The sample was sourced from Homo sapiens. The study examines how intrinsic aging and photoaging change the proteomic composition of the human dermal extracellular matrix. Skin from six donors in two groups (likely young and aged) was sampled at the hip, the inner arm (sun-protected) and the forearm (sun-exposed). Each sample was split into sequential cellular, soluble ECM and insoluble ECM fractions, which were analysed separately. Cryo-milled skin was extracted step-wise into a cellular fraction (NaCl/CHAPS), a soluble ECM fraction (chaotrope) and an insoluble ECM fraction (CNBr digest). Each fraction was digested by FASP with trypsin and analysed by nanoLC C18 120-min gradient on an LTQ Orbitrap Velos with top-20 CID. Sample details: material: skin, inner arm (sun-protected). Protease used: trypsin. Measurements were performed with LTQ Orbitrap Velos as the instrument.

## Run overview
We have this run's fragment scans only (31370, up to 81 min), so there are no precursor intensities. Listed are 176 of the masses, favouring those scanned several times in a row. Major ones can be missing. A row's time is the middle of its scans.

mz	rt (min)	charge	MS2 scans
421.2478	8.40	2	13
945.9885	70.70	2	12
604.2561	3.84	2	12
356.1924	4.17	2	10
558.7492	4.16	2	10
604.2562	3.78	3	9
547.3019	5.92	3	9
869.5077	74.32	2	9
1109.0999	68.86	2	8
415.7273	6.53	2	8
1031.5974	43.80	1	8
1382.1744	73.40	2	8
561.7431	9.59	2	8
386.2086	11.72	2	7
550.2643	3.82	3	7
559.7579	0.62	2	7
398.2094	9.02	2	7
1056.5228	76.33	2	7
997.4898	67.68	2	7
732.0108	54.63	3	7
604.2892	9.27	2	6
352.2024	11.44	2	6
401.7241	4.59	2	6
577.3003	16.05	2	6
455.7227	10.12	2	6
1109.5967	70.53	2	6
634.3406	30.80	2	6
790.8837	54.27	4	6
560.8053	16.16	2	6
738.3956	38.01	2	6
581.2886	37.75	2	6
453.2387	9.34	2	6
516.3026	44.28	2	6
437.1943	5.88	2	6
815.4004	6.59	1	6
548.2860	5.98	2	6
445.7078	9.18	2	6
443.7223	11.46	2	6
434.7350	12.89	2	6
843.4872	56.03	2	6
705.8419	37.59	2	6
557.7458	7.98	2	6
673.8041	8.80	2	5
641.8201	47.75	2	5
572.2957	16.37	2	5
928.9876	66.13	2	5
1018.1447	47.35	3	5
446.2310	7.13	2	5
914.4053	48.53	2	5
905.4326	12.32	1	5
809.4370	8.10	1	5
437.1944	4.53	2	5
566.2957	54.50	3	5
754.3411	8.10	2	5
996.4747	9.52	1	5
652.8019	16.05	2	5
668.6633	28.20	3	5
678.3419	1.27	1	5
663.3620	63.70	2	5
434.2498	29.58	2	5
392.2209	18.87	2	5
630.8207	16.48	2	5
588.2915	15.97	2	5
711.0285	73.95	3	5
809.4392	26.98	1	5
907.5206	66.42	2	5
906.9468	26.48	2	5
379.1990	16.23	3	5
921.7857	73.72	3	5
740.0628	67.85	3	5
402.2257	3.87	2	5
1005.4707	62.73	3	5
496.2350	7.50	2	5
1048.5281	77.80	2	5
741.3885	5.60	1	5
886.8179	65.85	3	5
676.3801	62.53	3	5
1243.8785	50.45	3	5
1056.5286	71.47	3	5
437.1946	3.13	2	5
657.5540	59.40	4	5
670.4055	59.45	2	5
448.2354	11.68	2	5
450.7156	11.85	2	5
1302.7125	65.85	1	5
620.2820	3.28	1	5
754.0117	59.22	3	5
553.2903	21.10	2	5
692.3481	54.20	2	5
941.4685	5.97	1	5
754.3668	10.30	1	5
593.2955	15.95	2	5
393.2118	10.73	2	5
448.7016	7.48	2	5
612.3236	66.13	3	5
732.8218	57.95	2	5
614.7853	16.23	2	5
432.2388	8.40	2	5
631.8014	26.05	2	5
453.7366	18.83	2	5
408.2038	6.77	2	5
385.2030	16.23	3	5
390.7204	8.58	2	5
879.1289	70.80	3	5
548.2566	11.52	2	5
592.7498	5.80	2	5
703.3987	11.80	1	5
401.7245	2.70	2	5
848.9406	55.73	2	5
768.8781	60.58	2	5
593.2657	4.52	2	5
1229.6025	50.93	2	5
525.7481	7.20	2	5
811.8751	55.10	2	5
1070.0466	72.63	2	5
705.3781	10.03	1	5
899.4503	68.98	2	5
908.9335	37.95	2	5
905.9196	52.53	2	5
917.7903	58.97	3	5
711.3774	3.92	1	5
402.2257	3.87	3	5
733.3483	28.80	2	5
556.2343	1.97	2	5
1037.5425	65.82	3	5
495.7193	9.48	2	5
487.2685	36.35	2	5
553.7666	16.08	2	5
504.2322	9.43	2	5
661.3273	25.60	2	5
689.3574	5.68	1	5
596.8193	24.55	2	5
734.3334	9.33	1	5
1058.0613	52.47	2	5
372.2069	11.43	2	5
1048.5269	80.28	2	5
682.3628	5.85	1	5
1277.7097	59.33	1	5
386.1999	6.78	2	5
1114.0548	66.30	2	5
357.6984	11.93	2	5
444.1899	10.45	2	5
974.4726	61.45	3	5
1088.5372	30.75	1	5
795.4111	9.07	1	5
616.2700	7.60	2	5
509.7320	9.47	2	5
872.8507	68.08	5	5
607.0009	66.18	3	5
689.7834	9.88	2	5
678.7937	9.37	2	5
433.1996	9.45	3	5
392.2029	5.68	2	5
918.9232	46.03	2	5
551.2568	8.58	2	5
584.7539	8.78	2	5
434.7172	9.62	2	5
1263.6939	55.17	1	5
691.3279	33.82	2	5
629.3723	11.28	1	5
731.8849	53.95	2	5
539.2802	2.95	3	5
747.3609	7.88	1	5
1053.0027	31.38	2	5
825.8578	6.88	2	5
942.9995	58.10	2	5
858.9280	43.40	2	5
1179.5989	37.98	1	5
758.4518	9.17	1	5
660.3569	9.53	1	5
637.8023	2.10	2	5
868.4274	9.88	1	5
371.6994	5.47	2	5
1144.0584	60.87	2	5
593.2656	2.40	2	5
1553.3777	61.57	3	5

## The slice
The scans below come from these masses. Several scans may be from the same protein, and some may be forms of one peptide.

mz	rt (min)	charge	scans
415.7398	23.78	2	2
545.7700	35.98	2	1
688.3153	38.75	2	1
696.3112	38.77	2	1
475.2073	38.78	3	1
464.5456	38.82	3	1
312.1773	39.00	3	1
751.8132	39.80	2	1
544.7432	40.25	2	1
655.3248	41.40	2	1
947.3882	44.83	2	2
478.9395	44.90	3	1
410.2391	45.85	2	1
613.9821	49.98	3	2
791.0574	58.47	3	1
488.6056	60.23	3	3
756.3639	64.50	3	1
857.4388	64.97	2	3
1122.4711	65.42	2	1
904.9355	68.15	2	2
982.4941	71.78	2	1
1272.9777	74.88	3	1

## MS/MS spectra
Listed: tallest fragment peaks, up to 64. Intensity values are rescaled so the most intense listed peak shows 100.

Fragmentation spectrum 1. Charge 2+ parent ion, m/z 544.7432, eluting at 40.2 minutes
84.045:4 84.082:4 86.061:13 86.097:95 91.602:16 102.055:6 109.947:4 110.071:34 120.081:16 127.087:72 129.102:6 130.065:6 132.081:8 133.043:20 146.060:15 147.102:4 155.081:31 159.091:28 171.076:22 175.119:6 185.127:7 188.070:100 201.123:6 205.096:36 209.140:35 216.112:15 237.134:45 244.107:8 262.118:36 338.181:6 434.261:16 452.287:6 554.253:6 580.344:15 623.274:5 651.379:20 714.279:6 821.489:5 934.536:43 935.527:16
Best match: HVTSEC(cam)LGW
Posterior probability: 99%
Annotated peaks:
ion	m/z
y1	205.10
y2	262.12
b2	237.13
b3	338.18
b5	554.25
b6	714.28
y2-H2O	244.11
a2	209.14
E-H2O immonium	84.05
L/I immonium	86.10
E immonium	102.06
H immonium	110.07
C(cam) immonium	133.04
W immonium	159.09

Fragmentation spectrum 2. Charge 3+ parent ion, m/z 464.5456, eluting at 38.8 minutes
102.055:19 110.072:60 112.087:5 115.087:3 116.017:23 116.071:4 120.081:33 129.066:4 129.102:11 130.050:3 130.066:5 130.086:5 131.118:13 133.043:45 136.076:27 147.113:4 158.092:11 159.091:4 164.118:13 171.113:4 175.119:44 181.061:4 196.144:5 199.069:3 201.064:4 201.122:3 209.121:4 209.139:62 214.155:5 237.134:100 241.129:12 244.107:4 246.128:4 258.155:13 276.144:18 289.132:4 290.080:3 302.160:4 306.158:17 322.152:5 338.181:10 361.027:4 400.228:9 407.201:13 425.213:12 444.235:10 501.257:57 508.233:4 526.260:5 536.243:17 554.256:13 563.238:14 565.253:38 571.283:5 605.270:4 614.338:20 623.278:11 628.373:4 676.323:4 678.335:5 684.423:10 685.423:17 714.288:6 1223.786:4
Against scan 1, this peptide measures about 303.14 Da heavier. Recurring here: scan 1's b2, b3, b5 and b6. Moved by the same mass: scan 1's y1 to 508.23 (y3 here), y2 to 565.25 (y4 here).
Best match: HVTSEC(cam)LGWM(ox)R
Posterior probability: 80%
Close rivals: HVTSEC(cam)LGW(ox)MR, 20%
Localization is not certain.
Annotated peaks (top candidate):
ion	m/z
y1	175.12
y2	322.15
y3	508.23
y4	565.25
y5	678.34
b2	237.13
b3	338.18
b4	425.21
b5	554.26
b6	714.29
y1-NH3	158.09
y2-CH4SO	258.16
y3-CH4SO	444.24
y4-CH4SO	501.26
y5-CH4SO	614.34
b4-H2O	407.20
b5-H2O	536.24
a2	209.14
a5	526.26
int(LG)	171.11
int(VT)	201.12
int(GW)	244.11
int(EC(cam))	290.08
E immonium	102.06
H immonium	110.07
R-NH3 immonium	112.09
C(cam) immonium	133.04
W immonium	159.09

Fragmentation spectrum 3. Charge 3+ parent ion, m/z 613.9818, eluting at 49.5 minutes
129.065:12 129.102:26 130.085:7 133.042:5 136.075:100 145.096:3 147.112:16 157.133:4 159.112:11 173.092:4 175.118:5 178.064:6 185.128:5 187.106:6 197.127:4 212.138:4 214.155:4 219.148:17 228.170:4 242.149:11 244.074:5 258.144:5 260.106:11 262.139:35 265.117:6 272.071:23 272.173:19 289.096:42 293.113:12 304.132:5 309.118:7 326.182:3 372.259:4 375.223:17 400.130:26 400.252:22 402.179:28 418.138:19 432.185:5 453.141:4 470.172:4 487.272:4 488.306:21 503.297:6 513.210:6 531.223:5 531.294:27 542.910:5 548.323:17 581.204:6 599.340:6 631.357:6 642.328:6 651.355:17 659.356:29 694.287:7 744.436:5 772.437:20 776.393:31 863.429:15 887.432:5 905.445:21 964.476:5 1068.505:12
Best match: KVTAMQLYEC(cam)QLIDK
Posterior probability: 99%
Annotated peaks:
ion	m/z
y1	147.11
y2	262.14
y3	375.22
y4	488.31
y6	776.39
y7	905.45
y8	1068.51
b2	228.17
b4	400.25
b5	531.29
b6	659.36
b7	772.44
y1-H2O	129.10
y1-NH3	130.09
y5-NH3	599.34
y7-H2O	887.43
b6-NH3	642.33
a4	372.26
a5	503.30
a6	631.36
a7	744.44
int(TA-CO)	145.10
int(TA)	173.09
int(QL-CO)	214.16
int(QL)	242.15
int(MQ)	260.11
int(YE-CO)	265.12
int(C(cam)Q)	289.10
int(YE)	293.11
int(TAM)	304.13
int(EC(cam)Q-H2O)	400.13
int(C(cam)QL)	402.18
int(EC(cam)Q)	418.14
int(YEC(cam))	453.14
int(EC(cam)QL)	531.22
int(YEC(cam)Q)	581.20
C(cam) immonium	133.04
Y immonium	136.08

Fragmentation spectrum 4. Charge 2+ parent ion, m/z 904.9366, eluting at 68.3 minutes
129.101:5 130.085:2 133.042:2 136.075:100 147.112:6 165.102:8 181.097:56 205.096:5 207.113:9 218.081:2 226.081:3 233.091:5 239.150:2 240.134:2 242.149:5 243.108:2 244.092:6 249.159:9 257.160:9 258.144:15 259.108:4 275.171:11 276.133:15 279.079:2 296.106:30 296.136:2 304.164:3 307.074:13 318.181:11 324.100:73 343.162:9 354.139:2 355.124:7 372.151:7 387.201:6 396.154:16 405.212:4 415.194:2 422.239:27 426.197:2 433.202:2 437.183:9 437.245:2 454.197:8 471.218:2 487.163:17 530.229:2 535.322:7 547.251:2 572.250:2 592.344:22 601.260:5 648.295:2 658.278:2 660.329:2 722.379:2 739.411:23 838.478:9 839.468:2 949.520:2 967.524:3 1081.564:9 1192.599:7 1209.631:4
Best match: YC(cam)YLQNEVFGLFQK
Posterior probability: 99%
Annotated peaks:
ion	m/z
y1	147.11
y2	275.17
y3	422.24
y4	535.32
y5	592.34
y6	739.41
y7	838.48
y8	967.52
y9	1081.56
y10	1209.63
b2	324.10
b3	487.16
y1-H2O	129.10
y1-NH3	130.09
y2-H2O	257.16
y2-NH3	258.14
y3-NH3	405.21
y6-NH3	722.38
y8-H2O	949.52
y10-NH3	1192.60
a2	296.11
int(FG)	205.10
int(NE-H2O)	226.08
int(LQ)	242.15
int(QN)	243.11
int(NE)	244.09
int(FQ)	276.13
int(VFG)	304.16
int(FGL)	318.18
int(NEV)	343.16
int(QNE-H2O)	354.14
int(QNE)	372.15
int(C(cam)YL)	437.18
int(QNEV)	471.22
C(cam) immonium	133.04
Y immonium	136.08

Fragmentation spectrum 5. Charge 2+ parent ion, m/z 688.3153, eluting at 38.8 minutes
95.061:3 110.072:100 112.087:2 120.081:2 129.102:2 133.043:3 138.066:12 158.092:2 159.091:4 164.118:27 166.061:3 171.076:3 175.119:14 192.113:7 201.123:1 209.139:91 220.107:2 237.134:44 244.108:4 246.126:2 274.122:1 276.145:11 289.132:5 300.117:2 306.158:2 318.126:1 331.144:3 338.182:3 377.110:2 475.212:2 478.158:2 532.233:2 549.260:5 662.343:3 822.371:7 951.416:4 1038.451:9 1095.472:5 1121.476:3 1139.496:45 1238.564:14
Relative to scan 1, the neutral mass is about 287.14 Da heavier. Shared peaks include scan 1's b2 and b3. Moved by the same mass: that scan's y2 to 549.26 (y4 here).
Best match: HVTSEC(cam)LGWMR
Posterior probability: 99%
Annotated peaks:
ion	m/z
y1	175.12
y2	306.16
y4	549.26
y5	662.34
y6	822.37
y7	951.42
y8	1038.45
y9	1139.50
y10	1238.56
b2	237.13
b3	338.18
y1-NH3	158.09
y2-NH3	289.13
y3-NH3	475.21
y4-NH3	532.23
y9-H2O	1121.48
a2	209.14
int(VT)	201.12
int(GW)	244.11
int(C(cam)L-CO)	246.13
int(C(cam)L)	274.12
int(WM)	318.13
int(C(cam)LG)	331.14
int(SEC(cam))	377.11
int(TSEC(cam))	478.16
H immonium	110.07
R-NH3 immonium	112.09
C(cam) immonium	133.04
W immonium	159.09

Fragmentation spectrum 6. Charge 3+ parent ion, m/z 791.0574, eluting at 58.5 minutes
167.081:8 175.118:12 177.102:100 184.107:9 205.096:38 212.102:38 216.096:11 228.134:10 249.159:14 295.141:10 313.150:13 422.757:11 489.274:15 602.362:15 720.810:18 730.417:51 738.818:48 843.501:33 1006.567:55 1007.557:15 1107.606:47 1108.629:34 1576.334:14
Best match: GFFDPNTEENLTYLQLK(cam)ER
Posterior probability: 40%
Annotated peaks:
ion	m/z
y1	175.12
y3	489.27
y4	602.36
y5	730.42
y6	843.50
y7	1006.57
y8	1107.61
b2	205.10
a2	177.10
int(PN-CO)	184.11
int(PN)	212.10
int(NT)	216.10
int(NL)	228.13
int(FF)	295.14
int(PNT)	313.15

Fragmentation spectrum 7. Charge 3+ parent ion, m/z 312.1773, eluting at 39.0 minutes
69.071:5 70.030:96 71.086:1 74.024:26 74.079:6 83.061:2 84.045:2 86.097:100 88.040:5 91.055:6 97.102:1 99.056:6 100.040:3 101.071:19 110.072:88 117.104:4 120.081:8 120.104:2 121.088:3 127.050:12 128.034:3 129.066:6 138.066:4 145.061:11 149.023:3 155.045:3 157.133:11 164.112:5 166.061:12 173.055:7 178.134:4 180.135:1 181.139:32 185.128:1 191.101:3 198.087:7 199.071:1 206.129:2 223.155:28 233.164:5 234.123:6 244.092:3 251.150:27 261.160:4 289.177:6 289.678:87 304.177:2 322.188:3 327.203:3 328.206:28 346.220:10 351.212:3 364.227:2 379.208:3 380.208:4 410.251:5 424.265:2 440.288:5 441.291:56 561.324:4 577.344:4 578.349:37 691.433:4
Best match: DQIKKM(ox)R
Posterior probability: 50%
Annotated peaks:
ion	m/z
y4	578.35
y4 2+	289.68
y5	691.43
y5 2+	346.22
y6 2+	410.25
b2	244.09
y4-NH3	561.32
a1	88.04
Q-NH3 immonium	84.05
L/I immonium	86.10
Q immonium	101.07

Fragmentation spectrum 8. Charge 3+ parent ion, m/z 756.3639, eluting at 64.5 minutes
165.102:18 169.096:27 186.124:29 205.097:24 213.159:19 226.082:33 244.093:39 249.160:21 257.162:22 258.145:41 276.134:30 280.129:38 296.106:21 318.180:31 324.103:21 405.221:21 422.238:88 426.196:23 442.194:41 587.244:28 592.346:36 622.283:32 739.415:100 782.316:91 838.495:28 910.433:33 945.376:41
Best match: GSEK(cam)YC(cam)YLQNEVFGLFQK
Posterior probability: 20%
Close rivals: (cam)-GSEKYC(cam)YLQNEVFGLFQK, 20%
Localization is not certain.
Annotated peaks (top candidate):
ion	m/z
y3	422.24
y5	592.35
y6	739.42
y7	838.50
b5	622.28
b6	782.32
b7	945.38
y2-H2O	257.16
y2-NH3	258.15
b4-NH3	442.19
int(FG)	205.10
int(NE-H2O)	226.08
int(NE)	244.09
int(FQ)	276.13
int(YC(cam)-CO)	296.11
int(FGL)	318.18
int(YC(cam))	324.10

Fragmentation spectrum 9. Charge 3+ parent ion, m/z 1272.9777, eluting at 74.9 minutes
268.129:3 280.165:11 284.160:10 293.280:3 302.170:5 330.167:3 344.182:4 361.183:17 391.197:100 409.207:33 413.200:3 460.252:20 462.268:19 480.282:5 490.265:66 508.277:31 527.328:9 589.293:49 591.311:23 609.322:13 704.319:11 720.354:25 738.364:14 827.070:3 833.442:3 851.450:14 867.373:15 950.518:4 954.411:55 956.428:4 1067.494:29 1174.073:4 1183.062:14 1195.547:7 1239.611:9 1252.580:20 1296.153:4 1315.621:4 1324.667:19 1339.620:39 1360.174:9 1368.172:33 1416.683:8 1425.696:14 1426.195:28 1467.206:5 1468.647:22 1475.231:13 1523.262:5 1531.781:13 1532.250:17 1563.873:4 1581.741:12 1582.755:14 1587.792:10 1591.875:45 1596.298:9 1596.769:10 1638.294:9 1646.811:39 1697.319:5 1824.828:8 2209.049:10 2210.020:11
Best match: QPVTVTELVDSGILRPSTVNELESGQISYDEVGER
Posterior probability: 99%
Annotated peaks:
ion	m/z
y3	361.18
y4	460.25
y5	589.29
y6	704.32
y7	867.37
y8	954.41
y9	1067.49
y10	1195.55
y11	1252.58
y12	1339.62
y13	1468.65
y14	1581.74
y16	1824.83
y20	2209.05
y21 2+	1183.06
y22 2+	1239.61
y23 2+	1296.15
y24 2+	1324.67
y25 2+	1368.17
y26 2+	1425.70
y27 2+	1475.23
y28 2+	1531.78
y29 2+	1596.30
y30 2+	1646.81
y21-H2O 2+	1174.07
y26-H2O 2+	1416.68
y28-NH3 2+	1523.26
y29-NH3 2+	1587.79
y30-NH3 2+	1638.29
b4-NH3	409.21
b5-NH3	508.28
b6-NH3	609.32
b7-NH3	738.36
b8-NH3	851.45
b9-NH3	950.52
b15-NH3	1591.88
int(TVT-H2O)	284.16
int(TVT)	302.17
int(VTE)	330.17
int(TEL)	344.18
y26 2+ iso1	1426.20
y14 iso1	1582.76

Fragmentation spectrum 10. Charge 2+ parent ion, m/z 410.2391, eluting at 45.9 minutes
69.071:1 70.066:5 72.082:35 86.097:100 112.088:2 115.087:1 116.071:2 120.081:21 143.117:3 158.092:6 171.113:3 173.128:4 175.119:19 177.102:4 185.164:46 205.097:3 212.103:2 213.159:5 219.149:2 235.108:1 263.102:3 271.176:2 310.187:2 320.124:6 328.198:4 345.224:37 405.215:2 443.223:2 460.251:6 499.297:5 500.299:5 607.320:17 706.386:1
Best match: LVFDGLR
Posterior probability: 99%
Annotated peaks:
ion	m/z
y1	175.12
y3	345.22
y4	460.25
y5	607.32
y6	706.39
b2	213.16
y1-NH3	158.09
y2-NH3	271.18
y3-NH3	328.20
y4-NH3	443.22
a2	185.16
int(GL-CO)	143.12
int(GL)	171.11
int(FD-CO)	235.11
int(FD)	263.10
int(FDG)	320.12
V immonium	72.08
L/I immonium	86.10
R-NH3 immonium	112.09
F immonium	120.08

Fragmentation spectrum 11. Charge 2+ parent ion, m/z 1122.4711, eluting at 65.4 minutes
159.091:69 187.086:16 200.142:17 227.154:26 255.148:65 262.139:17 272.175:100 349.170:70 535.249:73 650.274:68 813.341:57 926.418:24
Best match: WINDC(cam)EEEELLYDWSDK
Posterior probability: 90%
Annotated peaks:
ion	m/z
y2	262.14
y3	349.17
y4	535.25
y5	650.27
y6	813.34
y7	926.42
a2	272.18
W immonium	159.09

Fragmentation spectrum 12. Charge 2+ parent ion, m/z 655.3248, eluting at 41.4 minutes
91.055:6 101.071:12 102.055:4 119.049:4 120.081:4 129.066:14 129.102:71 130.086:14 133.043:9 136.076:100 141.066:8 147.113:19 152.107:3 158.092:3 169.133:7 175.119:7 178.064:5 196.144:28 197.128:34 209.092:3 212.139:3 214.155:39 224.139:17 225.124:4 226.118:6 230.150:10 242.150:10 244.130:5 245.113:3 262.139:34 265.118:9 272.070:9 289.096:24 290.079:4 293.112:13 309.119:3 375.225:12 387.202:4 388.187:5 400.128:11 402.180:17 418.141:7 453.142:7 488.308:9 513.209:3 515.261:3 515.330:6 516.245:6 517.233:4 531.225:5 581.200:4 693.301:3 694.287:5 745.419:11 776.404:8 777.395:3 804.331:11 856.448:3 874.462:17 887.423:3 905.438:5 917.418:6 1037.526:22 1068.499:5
Against scan 3, this peptide measures about 530.29 Da lighter. The peaks in common include scan 3's y1, y2, y3, y4, y6, y7 and y8. Moved by the same mass: that scan's b7 to 242.15 (b2 here).
Best match: QLYEC(cam)QLIDK
Posterior probability: 99%
Annotated peaks:
ion	m/z
y1	147.11
y2	262.14
y3	375.23
y4	488.31
y6	776.40
y7	905.44
y8	1068.50
b2	242.15
b5	694.29
y1-H2O	129.10
y1-NH3	130.09
y2-H2O	244.13
y2-NH3	245.11
y7-H2O	887.42
b2-H2O	224.14
b2-NH3	225.12
b3-H2O	387.20
b3-NH3	388.19
b4-H2O	516.25
b4-NH3	517.23
b6-H2O	804.33
b7-H2O	917.42
a1	101.07
a2	214.16
int(YE-CO)	265.12
int(EC(cam)-H2O)	272.07
int(C(cam)Q)	289.10
int(EC(cam))	290.08
int(YE)	293.11
int(EC(cam)Q-H2O)	400.13
int(C(cam)QL)	402.18
int(EC(cam)Q)	418.14
int(YEC(cam))	453.14
int(C(cam)QLI)	515.26
int(EC(cam)QL)	531.23
int(YEC(cam)Q)	581.20
E immonium	102.06
C(cam) immonium	133.04
Y immonium	136.08

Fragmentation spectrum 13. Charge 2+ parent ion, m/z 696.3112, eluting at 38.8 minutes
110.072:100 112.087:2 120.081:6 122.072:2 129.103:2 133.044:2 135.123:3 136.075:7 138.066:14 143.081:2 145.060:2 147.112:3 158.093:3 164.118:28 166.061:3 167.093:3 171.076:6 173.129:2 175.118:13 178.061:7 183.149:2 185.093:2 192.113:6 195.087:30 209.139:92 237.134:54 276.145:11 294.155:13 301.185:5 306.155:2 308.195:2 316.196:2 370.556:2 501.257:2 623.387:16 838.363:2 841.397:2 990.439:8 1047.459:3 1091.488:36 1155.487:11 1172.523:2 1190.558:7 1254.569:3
Best match: HVTSEC(cam)LGW(ox)MR
Posterior probability: 35%
Close rivals: HVTSEC(cam)LGWM(ox)R, 10%
Localization is not certain.
Annotated peaks (top candidate):
ion	m/z
y1	175.12
y2	306.16
y6	838.36
y9	1155.49
y10	1254.57
b2	237.13
y1-NH3	158.09
a2	209.14
H immonium	110.07
R-NH3 immonium	112.09
C(cam) immonium	133.04

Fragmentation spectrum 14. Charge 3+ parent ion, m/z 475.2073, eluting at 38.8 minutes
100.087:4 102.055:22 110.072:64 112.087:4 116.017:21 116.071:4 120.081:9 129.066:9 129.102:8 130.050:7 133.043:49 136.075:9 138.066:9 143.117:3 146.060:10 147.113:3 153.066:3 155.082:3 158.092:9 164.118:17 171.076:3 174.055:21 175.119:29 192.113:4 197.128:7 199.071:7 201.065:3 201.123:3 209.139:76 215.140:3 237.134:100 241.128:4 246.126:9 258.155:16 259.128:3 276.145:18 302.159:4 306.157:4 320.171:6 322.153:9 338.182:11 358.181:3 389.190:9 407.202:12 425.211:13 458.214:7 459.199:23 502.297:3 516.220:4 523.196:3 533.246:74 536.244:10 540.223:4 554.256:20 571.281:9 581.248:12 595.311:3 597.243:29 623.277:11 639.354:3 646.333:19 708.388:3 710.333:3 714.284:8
Compared with scan 5, this peptide measures about 47.98 Da heavier. The peaks in common include scan 5's b2, b3 and y1. Shifted by that mass: that scan's y4 to 597.24, y5 to 710.33.
Best match: HVTSEC(cam)LGW(diox)M(ox)R
Posterior probability: 90%
Annotated peaks:
ion	m/z
y1	175.12
y2	322.15
y3	540.22
y4	597.24
y5	710.33
b2	237.13
b3	338.18
b4	425.21
b5	554.26
b6	714.28
y1-NH3	158.09
y2-CH4SO	258.16
y2-NH3 2+	153.07
y3-NH3	523.20
y4-CH4SO	533.25
y5-CH4SO	646.33
b3-H2O	320.17
b4-H2O	407.20
b5-H2O	536.24
a2	209.14
int(VT)	201.12
E immonium	102.06
H immonium	110.07
R-NH3 immonium	112.09
C(cam) immonium	133.04

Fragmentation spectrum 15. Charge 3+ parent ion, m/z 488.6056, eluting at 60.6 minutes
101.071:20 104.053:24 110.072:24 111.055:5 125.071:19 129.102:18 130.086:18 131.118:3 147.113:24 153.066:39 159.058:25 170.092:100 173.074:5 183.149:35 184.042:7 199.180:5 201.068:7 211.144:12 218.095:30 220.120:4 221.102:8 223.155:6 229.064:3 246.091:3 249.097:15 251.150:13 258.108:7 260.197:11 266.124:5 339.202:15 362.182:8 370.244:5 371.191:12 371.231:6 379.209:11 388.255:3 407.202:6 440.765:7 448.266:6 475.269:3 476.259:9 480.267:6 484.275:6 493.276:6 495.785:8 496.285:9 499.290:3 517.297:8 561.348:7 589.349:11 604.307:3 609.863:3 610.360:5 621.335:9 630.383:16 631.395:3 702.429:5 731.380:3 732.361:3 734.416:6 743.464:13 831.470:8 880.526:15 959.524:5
Best match: NMPLQHLLEQIK
Posterior probability: 99%
Annotated peaks:
ion	m/z
y1	147.11
y2	260.20
y3	388.26
y4	517.30
y5	630.38
y6	743.46
y7	880.53
y7 2+	440.77
y10 2+	609.86
b2	246.09
y1-H2O	129.10
y1-NH3	130.09
y3-H2O	370.24
y3-NH3	371.23
y4-H2O	499.29
y8-H2O 2+	495.79
y8-NH3 2+	496.29
b2-NH3	229.06
a2	218.10
int(PLQ)	339.20
int(LEQ)	371.19
int(LQH)	379.21
int(PLQH)	476.26
int(LLEQ)	484.28
int(HLLE)	493.28
int(PLQHL)	589.35
int(PLQHLL)	702.43
Q immonium	101.07
M immonium	104.05
H immonium	110.07

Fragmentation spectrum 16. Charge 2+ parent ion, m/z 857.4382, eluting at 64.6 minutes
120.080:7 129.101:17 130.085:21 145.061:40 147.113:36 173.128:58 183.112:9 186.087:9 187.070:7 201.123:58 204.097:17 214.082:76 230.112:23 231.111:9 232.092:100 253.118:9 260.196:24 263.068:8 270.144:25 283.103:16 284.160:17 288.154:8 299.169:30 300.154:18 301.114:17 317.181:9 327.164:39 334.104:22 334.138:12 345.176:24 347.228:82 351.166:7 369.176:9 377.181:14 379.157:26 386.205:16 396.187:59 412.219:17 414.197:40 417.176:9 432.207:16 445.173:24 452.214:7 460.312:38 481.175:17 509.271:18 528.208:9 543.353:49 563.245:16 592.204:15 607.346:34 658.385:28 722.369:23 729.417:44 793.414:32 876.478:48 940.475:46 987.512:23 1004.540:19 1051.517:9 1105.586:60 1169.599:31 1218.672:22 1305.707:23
Best match: SGSLSLTQFADM(ox)ISLK
Posterior probability: 99%
Annotated peaks:
ion	m/z
y1	147.11
y2	260.20
y3	347.23
y4	460.31
y5	607.35
y6	722.37
y7	793.41
y8	940.48
y10	1169.60
b2	145.06
b3	232.09
b4	345.18
b5	432.21
y1-H2O	129.10
y1-NH3	130.09
y5-CH4SO	543.35
y7-CH4SO	729.42
y8-CH4SO	876.48
y9-CH4SO	1004.54
y9-NH3	1051.52
y10-CH4SO	1105.59
y11-CH4SO	1218.67
y12-CH4SO	1305.71
b3-H2O	214.08
b4-H2O	327.16
b5-H2O	414.20
a3	204.10
a4	317.18
int(SL-CO)	173.13
int(SL-H2O)	183.11
int(AD)	187.07
int(SL)	201.12
int(TQ)	230.11
int(DM(ox))	263.07
int(SLS-H2O)	270.14
int(SLS)	288.15
int(ADM(ox))	334.10
int(FAD)	334.14
int(TQF)	377.18
int(FADM(ox))	481.18
F immonium	120.08

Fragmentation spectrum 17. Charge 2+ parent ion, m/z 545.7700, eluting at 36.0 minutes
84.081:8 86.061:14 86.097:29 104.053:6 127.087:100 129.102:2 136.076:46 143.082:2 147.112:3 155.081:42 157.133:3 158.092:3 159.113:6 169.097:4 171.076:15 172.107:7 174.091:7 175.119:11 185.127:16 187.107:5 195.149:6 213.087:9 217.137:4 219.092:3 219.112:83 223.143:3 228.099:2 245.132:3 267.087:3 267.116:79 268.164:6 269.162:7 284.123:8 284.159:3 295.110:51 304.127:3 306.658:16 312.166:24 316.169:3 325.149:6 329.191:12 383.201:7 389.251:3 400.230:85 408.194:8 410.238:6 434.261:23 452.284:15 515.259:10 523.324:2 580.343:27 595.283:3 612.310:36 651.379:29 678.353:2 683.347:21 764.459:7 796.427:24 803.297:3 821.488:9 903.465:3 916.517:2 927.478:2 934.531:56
Best match: YMLAPDAPGR
Posterior probability: 99%
Annotated peaks:
ion	m/z
y1	175.12
y3	329.19
y4	400.23
y5	515.26
y6	612.31
y6 2+	306.66
y7	683.35
y8	796.43
y9	927.48
b2	295.11
b3	408.19
y1-NH3	158.09
y3-NH3	312.17
y4-NH3	383.20
y6-NH3	595.28
a2	267.12
int(PG-CO)	127.09
int(PG)	155.08
int(LA-CO)	157.13
int(AP)	169.10
int(LA)	185.13
int(PD)	213.09
int(ML-CO)	217.14
int(ML)	245.13
int(APD)	284.12
int(MLA)	316.17
L/I immonium	86.10
M immonium	104.05
Y immonium	136.08

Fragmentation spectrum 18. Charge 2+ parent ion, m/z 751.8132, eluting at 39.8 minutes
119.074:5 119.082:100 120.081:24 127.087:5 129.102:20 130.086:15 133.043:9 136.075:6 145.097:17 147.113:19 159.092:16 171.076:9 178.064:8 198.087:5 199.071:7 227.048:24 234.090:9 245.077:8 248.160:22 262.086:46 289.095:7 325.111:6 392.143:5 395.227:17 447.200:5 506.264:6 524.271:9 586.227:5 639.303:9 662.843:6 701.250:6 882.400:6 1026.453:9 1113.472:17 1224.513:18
Best match: TC(cam)QSGSGWDEFTK
Posterior probability: 99%
Annotated peaks:
ion	m/z
y1	147.11
y2	248.16
y3	395.23
y4	524.27
y5	639.30
y7	882.40
y9	1026.45
b2	262.09
y1-H2O	129.10
y1-NH3	130.09
y4-H2O	506.26
y11-NH3	1224.51
a2	234.09
int(DE)	245.08
int(C(cam)Q)	289.10
int(DEF)	392.14
F immonium	120.08
C(cam) immonium	133.04
W immonium	159.09

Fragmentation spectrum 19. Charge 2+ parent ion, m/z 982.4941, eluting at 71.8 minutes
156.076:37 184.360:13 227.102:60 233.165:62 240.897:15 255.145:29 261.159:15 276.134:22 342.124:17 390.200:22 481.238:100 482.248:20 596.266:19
Best match: FLEFQYLTGGLVDPEVH
Posterior probability: 90%
Annotated peaks:
ion	m/z
y1	156.08
y2	255.15
y4	481.24
y5	596.27
b2	261.16
b3	390.20
a2	233.17
int(PE)	227.10
int(FQ)	276.13

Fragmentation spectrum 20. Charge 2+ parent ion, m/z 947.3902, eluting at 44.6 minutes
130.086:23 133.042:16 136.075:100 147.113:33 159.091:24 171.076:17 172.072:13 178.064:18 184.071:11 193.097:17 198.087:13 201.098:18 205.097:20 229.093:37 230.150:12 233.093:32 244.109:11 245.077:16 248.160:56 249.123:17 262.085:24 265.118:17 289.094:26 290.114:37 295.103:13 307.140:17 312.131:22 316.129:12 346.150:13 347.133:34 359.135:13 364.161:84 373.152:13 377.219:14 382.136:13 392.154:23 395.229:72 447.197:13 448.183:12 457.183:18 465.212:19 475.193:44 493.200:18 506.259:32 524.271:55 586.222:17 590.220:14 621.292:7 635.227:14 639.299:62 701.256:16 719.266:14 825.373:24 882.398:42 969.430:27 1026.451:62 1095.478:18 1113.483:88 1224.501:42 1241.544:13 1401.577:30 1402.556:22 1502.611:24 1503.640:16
Relative to scan 18, the neutral mass is about 391.15 Da heavier. Shared peaks include scan 18's y1, y2, y3, y4, y5, y7 and y9.
Best match: GGGGYTC(cam)QSGSGWDEFTK
Posterior probability: 99%
Annotated peaks:
ion	m/z
y1	147.11
y2	248.16
y3	395.23
y4	524.27
y5	639.30
y6	825.37
y7	882.40
y8	969.43
y9	1026.45
y10	1113.48
y11	1241.54
y12	1401.58
y13	1502.61
b3	172.07
b4	229.09
b5	392.15
b6	493.20
y1-NH3	130.09
y2-H2O	230.15
y3-H2O	377.22
y4-H2O	506.26
y5-H2O	621.29
y10-H2O	1095.48
b6-H2O	475.19
b7-H2O	635.23
a4	201.10
a5	364.16
a6	465.21
int(GW)	244.11
int(DE)	245.08
int(FT)	249.12
int(TC(cam))	262.09
int(YT)	265.12
int(C(cam)Q)	289.09
int(GWD)	359.14
C(cam) immonium	133.04
Y immonium	136.08
W immonium	159.09

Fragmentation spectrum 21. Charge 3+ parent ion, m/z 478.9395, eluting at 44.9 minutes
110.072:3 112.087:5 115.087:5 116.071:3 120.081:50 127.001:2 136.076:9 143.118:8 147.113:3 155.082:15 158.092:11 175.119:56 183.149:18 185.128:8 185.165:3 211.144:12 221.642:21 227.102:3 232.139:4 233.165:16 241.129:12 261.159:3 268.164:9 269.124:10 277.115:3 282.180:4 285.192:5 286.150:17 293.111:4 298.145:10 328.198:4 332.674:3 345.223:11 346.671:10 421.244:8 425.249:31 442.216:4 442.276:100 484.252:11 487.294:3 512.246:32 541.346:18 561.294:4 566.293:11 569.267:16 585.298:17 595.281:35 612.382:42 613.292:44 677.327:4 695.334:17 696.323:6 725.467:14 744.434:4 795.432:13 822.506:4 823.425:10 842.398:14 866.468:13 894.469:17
Best match: REPETPLAVPGLR
Posterior probability: 99%
Annotated peaks:
ion	m/z
y1	175.12
y3	345.22
y4	442.28
y4 2+	221.64
y5	541.35
y6	612.38
y7	725.47
y8	822.51
b2	286.15
b4	512.25
b5	613.29
b7	823.43
b8	894.47
y1-NH3	158.09
y3-NH3	328.20
y4-NH3	425.25
b2-NH3	269.12
b5-H2O	595.28
b5-H2O 2+	298.15
b6-H2O 2+	346.67
a4	484.25
a5	585.30
a7	795.43
a8	866.47
int(PG)	155.08
int(PL-CO)	183.15
int(LA)	185.13
int(PL)	211.14
int(EP)	227.10
int(AVP)	268.16
int(PLA)	282.18
R-NH3 immonium	112.09

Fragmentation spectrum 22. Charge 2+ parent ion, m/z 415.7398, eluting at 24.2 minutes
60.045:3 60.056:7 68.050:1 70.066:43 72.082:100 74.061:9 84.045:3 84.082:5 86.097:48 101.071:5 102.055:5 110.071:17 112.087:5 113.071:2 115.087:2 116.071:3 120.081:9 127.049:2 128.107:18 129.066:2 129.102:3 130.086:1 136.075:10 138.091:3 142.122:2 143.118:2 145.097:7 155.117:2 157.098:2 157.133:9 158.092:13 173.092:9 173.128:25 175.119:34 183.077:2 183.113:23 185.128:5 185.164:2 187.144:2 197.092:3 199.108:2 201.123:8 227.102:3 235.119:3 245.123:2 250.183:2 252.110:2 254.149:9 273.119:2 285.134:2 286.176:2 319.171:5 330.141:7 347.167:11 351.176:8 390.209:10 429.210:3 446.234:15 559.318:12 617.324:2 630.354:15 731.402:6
Best match: VTALVGDR
Posterior probability: 99%
Annotated peaks:
ion	m/z
y1	175.12
y3	347.17
y4	446.23
y5	559.32
y6	630.35
y7	731.40
b2	201.12
y1-NH3	158.09
y2-NH3	273.12
y3-NH3	330.14
y4-NH3	429.21
b2-H2O	183.11
b3-H2O	254.15
a2	173.13
int(VG-CO)	129.10
int(TA-CO)	145.10
int(VG)	157.10
int(AL-CO)	157.13
int(TA)	173.09
int(AL)	185.13
int(TAL)	286.18
V immonium	72.08
T immonium	74.06
L/I immonium	86.10
R-NH3 immonium	112.09

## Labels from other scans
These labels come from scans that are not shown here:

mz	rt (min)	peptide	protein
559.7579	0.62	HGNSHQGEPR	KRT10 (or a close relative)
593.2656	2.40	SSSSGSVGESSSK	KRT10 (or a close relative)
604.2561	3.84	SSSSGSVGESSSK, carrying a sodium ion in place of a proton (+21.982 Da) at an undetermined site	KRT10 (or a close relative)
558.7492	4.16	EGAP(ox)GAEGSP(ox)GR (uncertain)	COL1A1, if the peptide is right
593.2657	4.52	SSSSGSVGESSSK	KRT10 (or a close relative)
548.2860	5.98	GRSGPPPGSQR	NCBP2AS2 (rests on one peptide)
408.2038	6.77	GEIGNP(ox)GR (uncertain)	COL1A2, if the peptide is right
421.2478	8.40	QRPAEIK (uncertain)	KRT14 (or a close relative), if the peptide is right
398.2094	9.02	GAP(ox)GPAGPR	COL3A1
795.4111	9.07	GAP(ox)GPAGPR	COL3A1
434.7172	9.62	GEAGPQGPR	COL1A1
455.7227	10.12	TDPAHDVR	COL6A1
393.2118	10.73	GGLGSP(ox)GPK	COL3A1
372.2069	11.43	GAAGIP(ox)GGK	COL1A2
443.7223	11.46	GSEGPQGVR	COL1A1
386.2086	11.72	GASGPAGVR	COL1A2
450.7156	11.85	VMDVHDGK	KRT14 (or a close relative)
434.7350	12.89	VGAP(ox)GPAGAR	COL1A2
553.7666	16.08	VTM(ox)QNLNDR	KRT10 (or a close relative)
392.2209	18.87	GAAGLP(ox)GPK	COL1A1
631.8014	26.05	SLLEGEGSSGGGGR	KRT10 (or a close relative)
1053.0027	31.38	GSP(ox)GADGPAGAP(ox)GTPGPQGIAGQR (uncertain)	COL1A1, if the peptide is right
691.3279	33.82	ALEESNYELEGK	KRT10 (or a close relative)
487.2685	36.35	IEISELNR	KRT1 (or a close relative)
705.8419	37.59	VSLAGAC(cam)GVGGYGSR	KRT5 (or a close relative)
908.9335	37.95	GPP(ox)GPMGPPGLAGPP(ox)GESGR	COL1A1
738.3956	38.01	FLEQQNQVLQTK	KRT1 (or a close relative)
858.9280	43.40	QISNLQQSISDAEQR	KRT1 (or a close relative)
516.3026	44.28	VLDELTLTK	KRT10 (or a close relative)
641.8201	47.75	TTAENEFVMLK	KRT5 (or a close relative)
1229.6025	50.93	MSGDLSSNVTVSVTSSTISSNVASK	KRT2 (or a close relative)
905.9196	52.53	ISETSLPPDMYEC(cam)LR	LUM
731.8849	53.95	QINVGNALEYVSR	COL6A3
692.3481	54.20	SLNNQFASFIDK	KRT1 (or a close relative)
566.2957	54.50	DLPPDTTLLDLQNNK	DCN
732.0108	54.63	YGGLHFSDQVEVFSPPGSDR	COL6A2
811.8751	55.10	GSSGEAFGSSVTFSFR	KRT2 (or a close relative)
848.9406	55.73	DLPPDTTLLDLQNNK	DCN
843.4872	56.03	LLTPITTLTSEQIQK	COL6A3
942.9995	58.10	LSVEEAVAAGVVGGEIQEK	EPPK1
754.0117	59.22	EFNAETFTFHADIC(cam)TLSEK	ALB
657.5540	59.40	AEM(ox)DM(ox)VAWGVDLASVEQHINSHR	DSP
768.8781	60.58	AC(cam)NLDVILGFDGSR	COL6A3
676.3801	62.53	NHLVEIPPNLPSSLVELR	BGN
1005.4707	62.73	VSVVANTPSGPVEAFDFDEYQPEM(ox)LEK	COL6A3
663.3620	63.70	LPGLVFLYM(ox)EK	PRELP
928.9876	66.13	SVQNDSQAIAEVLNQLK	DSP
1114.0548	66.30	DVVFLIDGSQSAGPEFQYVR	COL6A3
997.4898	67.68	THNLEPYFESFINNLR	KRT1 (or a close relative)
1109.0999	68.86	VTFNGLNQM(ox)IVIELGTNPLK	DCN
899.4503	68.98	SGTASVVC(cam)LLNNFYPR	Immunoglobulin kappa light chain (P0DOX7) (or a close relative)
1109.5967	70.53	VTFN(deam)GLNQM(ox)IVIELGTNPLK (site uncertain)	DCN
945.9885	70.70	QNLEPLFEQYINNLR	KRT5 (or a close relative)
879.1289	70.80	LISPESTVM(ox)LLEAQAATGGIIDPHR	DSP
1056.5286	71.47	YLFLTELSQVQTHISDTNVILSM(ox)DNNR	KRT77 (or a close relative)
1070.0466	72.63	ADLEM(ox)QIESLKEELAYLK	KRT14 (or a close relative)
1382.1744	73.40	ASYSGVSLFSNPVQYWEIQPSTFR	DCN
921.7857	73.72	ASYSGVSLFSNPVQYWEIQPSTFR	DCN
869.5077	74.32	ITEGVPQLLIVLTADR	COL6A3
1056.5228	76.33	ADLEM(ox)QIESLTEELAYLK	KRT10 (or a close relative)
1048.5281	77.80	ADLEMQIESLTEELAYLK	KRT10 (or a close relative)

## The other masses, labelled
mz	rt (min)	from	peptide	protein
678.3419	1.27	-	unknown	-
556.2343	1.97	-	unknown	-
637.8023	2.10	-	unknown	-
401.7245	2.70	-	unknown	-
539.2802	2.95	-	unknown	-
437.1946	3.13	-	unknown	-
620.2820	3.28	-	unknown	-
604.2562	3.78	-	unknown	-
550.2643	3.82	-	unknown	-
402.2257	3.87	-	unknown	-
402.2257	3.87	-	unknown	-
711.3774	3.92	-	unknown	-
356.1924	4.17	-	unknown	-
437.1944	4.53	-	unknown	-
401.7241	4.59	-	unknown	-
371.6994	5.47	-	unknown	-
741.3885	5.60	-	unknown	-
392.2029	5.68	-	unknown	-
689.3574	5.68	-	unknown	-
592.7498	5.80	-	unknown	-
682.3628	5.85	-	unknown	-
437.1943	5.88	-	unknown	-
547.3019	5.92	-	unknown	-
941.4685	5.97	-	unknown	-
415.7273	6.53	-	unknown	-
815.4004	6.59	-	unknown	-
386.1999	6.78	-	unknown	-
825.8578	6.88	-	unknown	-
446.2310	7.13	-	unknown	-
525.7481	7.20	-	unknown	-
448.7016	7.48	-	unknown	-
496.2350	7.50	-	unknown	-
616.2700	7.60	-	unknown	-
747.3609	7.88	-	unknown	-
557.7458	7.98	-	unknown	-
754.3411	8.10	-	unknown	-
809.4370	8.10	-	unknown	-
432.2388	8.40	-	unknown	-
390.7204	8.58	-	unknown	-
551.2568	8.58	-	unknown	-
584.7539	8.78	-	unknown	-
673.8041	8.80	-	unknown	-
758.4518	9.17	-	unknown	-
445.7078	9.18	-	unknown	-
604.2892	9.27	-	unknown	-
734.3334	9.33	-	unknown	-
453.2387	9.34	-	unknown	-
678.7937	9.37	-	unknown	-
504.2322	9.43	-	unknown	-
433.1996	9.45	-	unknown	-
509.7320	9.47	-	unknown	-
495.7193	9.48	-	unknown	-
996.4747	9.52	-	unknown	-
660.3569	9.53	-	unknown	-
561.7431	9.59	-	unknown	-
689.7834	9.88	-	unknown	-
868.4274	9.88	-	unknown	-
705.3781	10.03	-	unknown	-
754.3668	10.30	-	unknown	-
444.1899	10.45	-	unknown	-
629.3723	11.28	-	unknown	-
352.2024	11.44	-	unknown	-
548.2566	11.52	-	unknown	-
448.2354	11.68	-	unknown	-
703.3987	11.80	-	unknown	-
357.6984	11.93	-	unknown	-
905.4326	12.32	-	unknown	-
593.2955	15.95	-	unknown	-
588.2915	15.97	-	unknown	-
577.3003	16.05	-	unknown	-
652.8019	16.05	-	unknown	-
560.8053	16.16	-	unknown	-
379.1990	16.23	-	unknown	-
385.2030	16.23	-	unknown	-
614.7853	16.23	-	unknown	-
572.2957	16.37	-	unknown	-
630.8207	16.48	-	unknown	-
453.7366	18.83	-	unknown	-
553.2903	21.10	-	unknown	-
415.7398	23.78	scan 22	VTALVGDR	COL7A1
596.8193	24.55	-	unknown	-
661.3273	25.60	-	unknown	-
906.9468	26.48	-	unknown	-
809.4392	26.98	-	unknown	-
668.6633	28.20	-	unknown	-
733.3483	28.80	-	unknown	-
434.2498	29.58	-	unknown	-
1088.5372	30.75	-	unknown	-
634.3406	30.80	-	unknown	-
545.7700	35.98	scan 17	YMLAPDAPGR	COL7A1
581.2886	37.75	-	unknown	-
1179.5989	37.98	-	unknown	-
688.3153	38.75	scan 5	HVTSEC(cam)LGWMR	DSP
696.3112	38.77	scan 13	HVTSEC(cam)LGW(ox)MR (only a guess)	DSP, if the peptide is right
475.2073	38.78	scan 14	HVTSEC(cam)LGW(diox)M(ox)R	DSP
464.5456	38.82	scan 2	HVTSEC(cam)LGWM(ox)R (site uncertain)	DSP
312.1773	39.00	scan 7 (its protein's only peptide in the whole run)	DQIKKM(ox)R (only a guess)	CHMP5, if the peptide is right (rests on one peptide)
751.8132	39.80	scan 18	TC(cam)QSGSGWDEFTK	DSP
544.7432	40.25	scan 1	HVTSEC(cam)LGW	DSP
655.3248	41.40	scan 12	QLYEC(cam)QLIDK	DSP
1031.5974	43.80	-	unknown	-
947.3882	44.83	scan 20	GGGGYTC(cam)QSGSGWDEFTK	DSP
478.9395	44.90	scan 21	REPETPLAVPGLR	COL7A1
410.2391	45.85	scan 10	LVFDGLR	DSP
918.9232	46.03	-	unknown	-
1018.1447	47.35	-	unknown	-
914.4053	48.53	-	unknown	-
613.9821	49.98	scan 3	KVTAMQLYEC(cam)QLIDK	DSP
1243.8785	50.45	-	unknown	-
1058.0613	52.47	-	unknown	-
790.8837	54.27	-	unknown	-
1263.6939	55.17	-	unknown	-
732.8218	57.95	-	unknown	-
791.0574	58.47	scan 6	GFFDPNTEENLTYLQLK(cam)ER (only a guess)	DSP, if the peptide is right
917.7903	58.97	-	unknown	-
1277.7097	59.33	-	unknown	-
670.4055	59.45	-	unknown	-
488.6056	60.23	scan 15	NMPLQHLLEQIK	DSP
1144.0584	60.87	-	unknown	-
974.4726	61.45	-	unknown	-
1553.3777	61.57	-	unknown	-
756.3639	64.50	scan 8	GSEK(cam)YC(cam)YLQNEVFGLFQK (only a guess)	DSP, if the peptide is right
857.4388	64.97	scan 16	SGSLSLTQFADM(ox)ISLK	DSP
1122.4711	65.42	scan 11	WINDC(cam)EEEELLYDWSDK	DSP
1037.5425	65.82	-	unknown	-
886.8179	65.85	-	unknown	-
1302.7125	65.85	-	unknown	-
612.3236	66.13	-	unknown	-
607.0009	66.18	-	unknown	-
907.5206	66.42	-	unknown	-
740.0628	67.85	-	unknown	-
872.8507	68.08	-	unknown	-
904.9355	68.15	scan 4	YC(cam)YLQNEVFGLFQK	DSP
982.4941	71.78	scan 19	FLEFQYLTGGLVDPEVH	DSP
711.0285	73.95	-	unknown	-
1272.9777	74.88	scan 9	QPVTVTELVDSGILRPSTVNELESGQISYDEVGER	DSP
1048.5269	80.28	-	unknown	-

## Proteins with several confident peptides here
- Scans 1, 2, 3, 4, 5, 9, 10, 11, 12, 14, 15, 16, 18, 19 and 20: 13 peptides of Desmoplakin (DSP, P15924). These scans cover residues 168-196, 285-301, 408-419, 739-752, 1966-1972, 1974-1988, 2215-2249, 2549-2564 and 2726-2742 of its 2871 residues. Scans 6, 8 and 13 may belong here too.
- Scans 17, 21 and 22: 3 peptides of Collagen alpha-1(VII) chain (COL7A1, Q02388). These scans cover residues 593-605, 844-851 and 1144-1153 of its 2944 residues.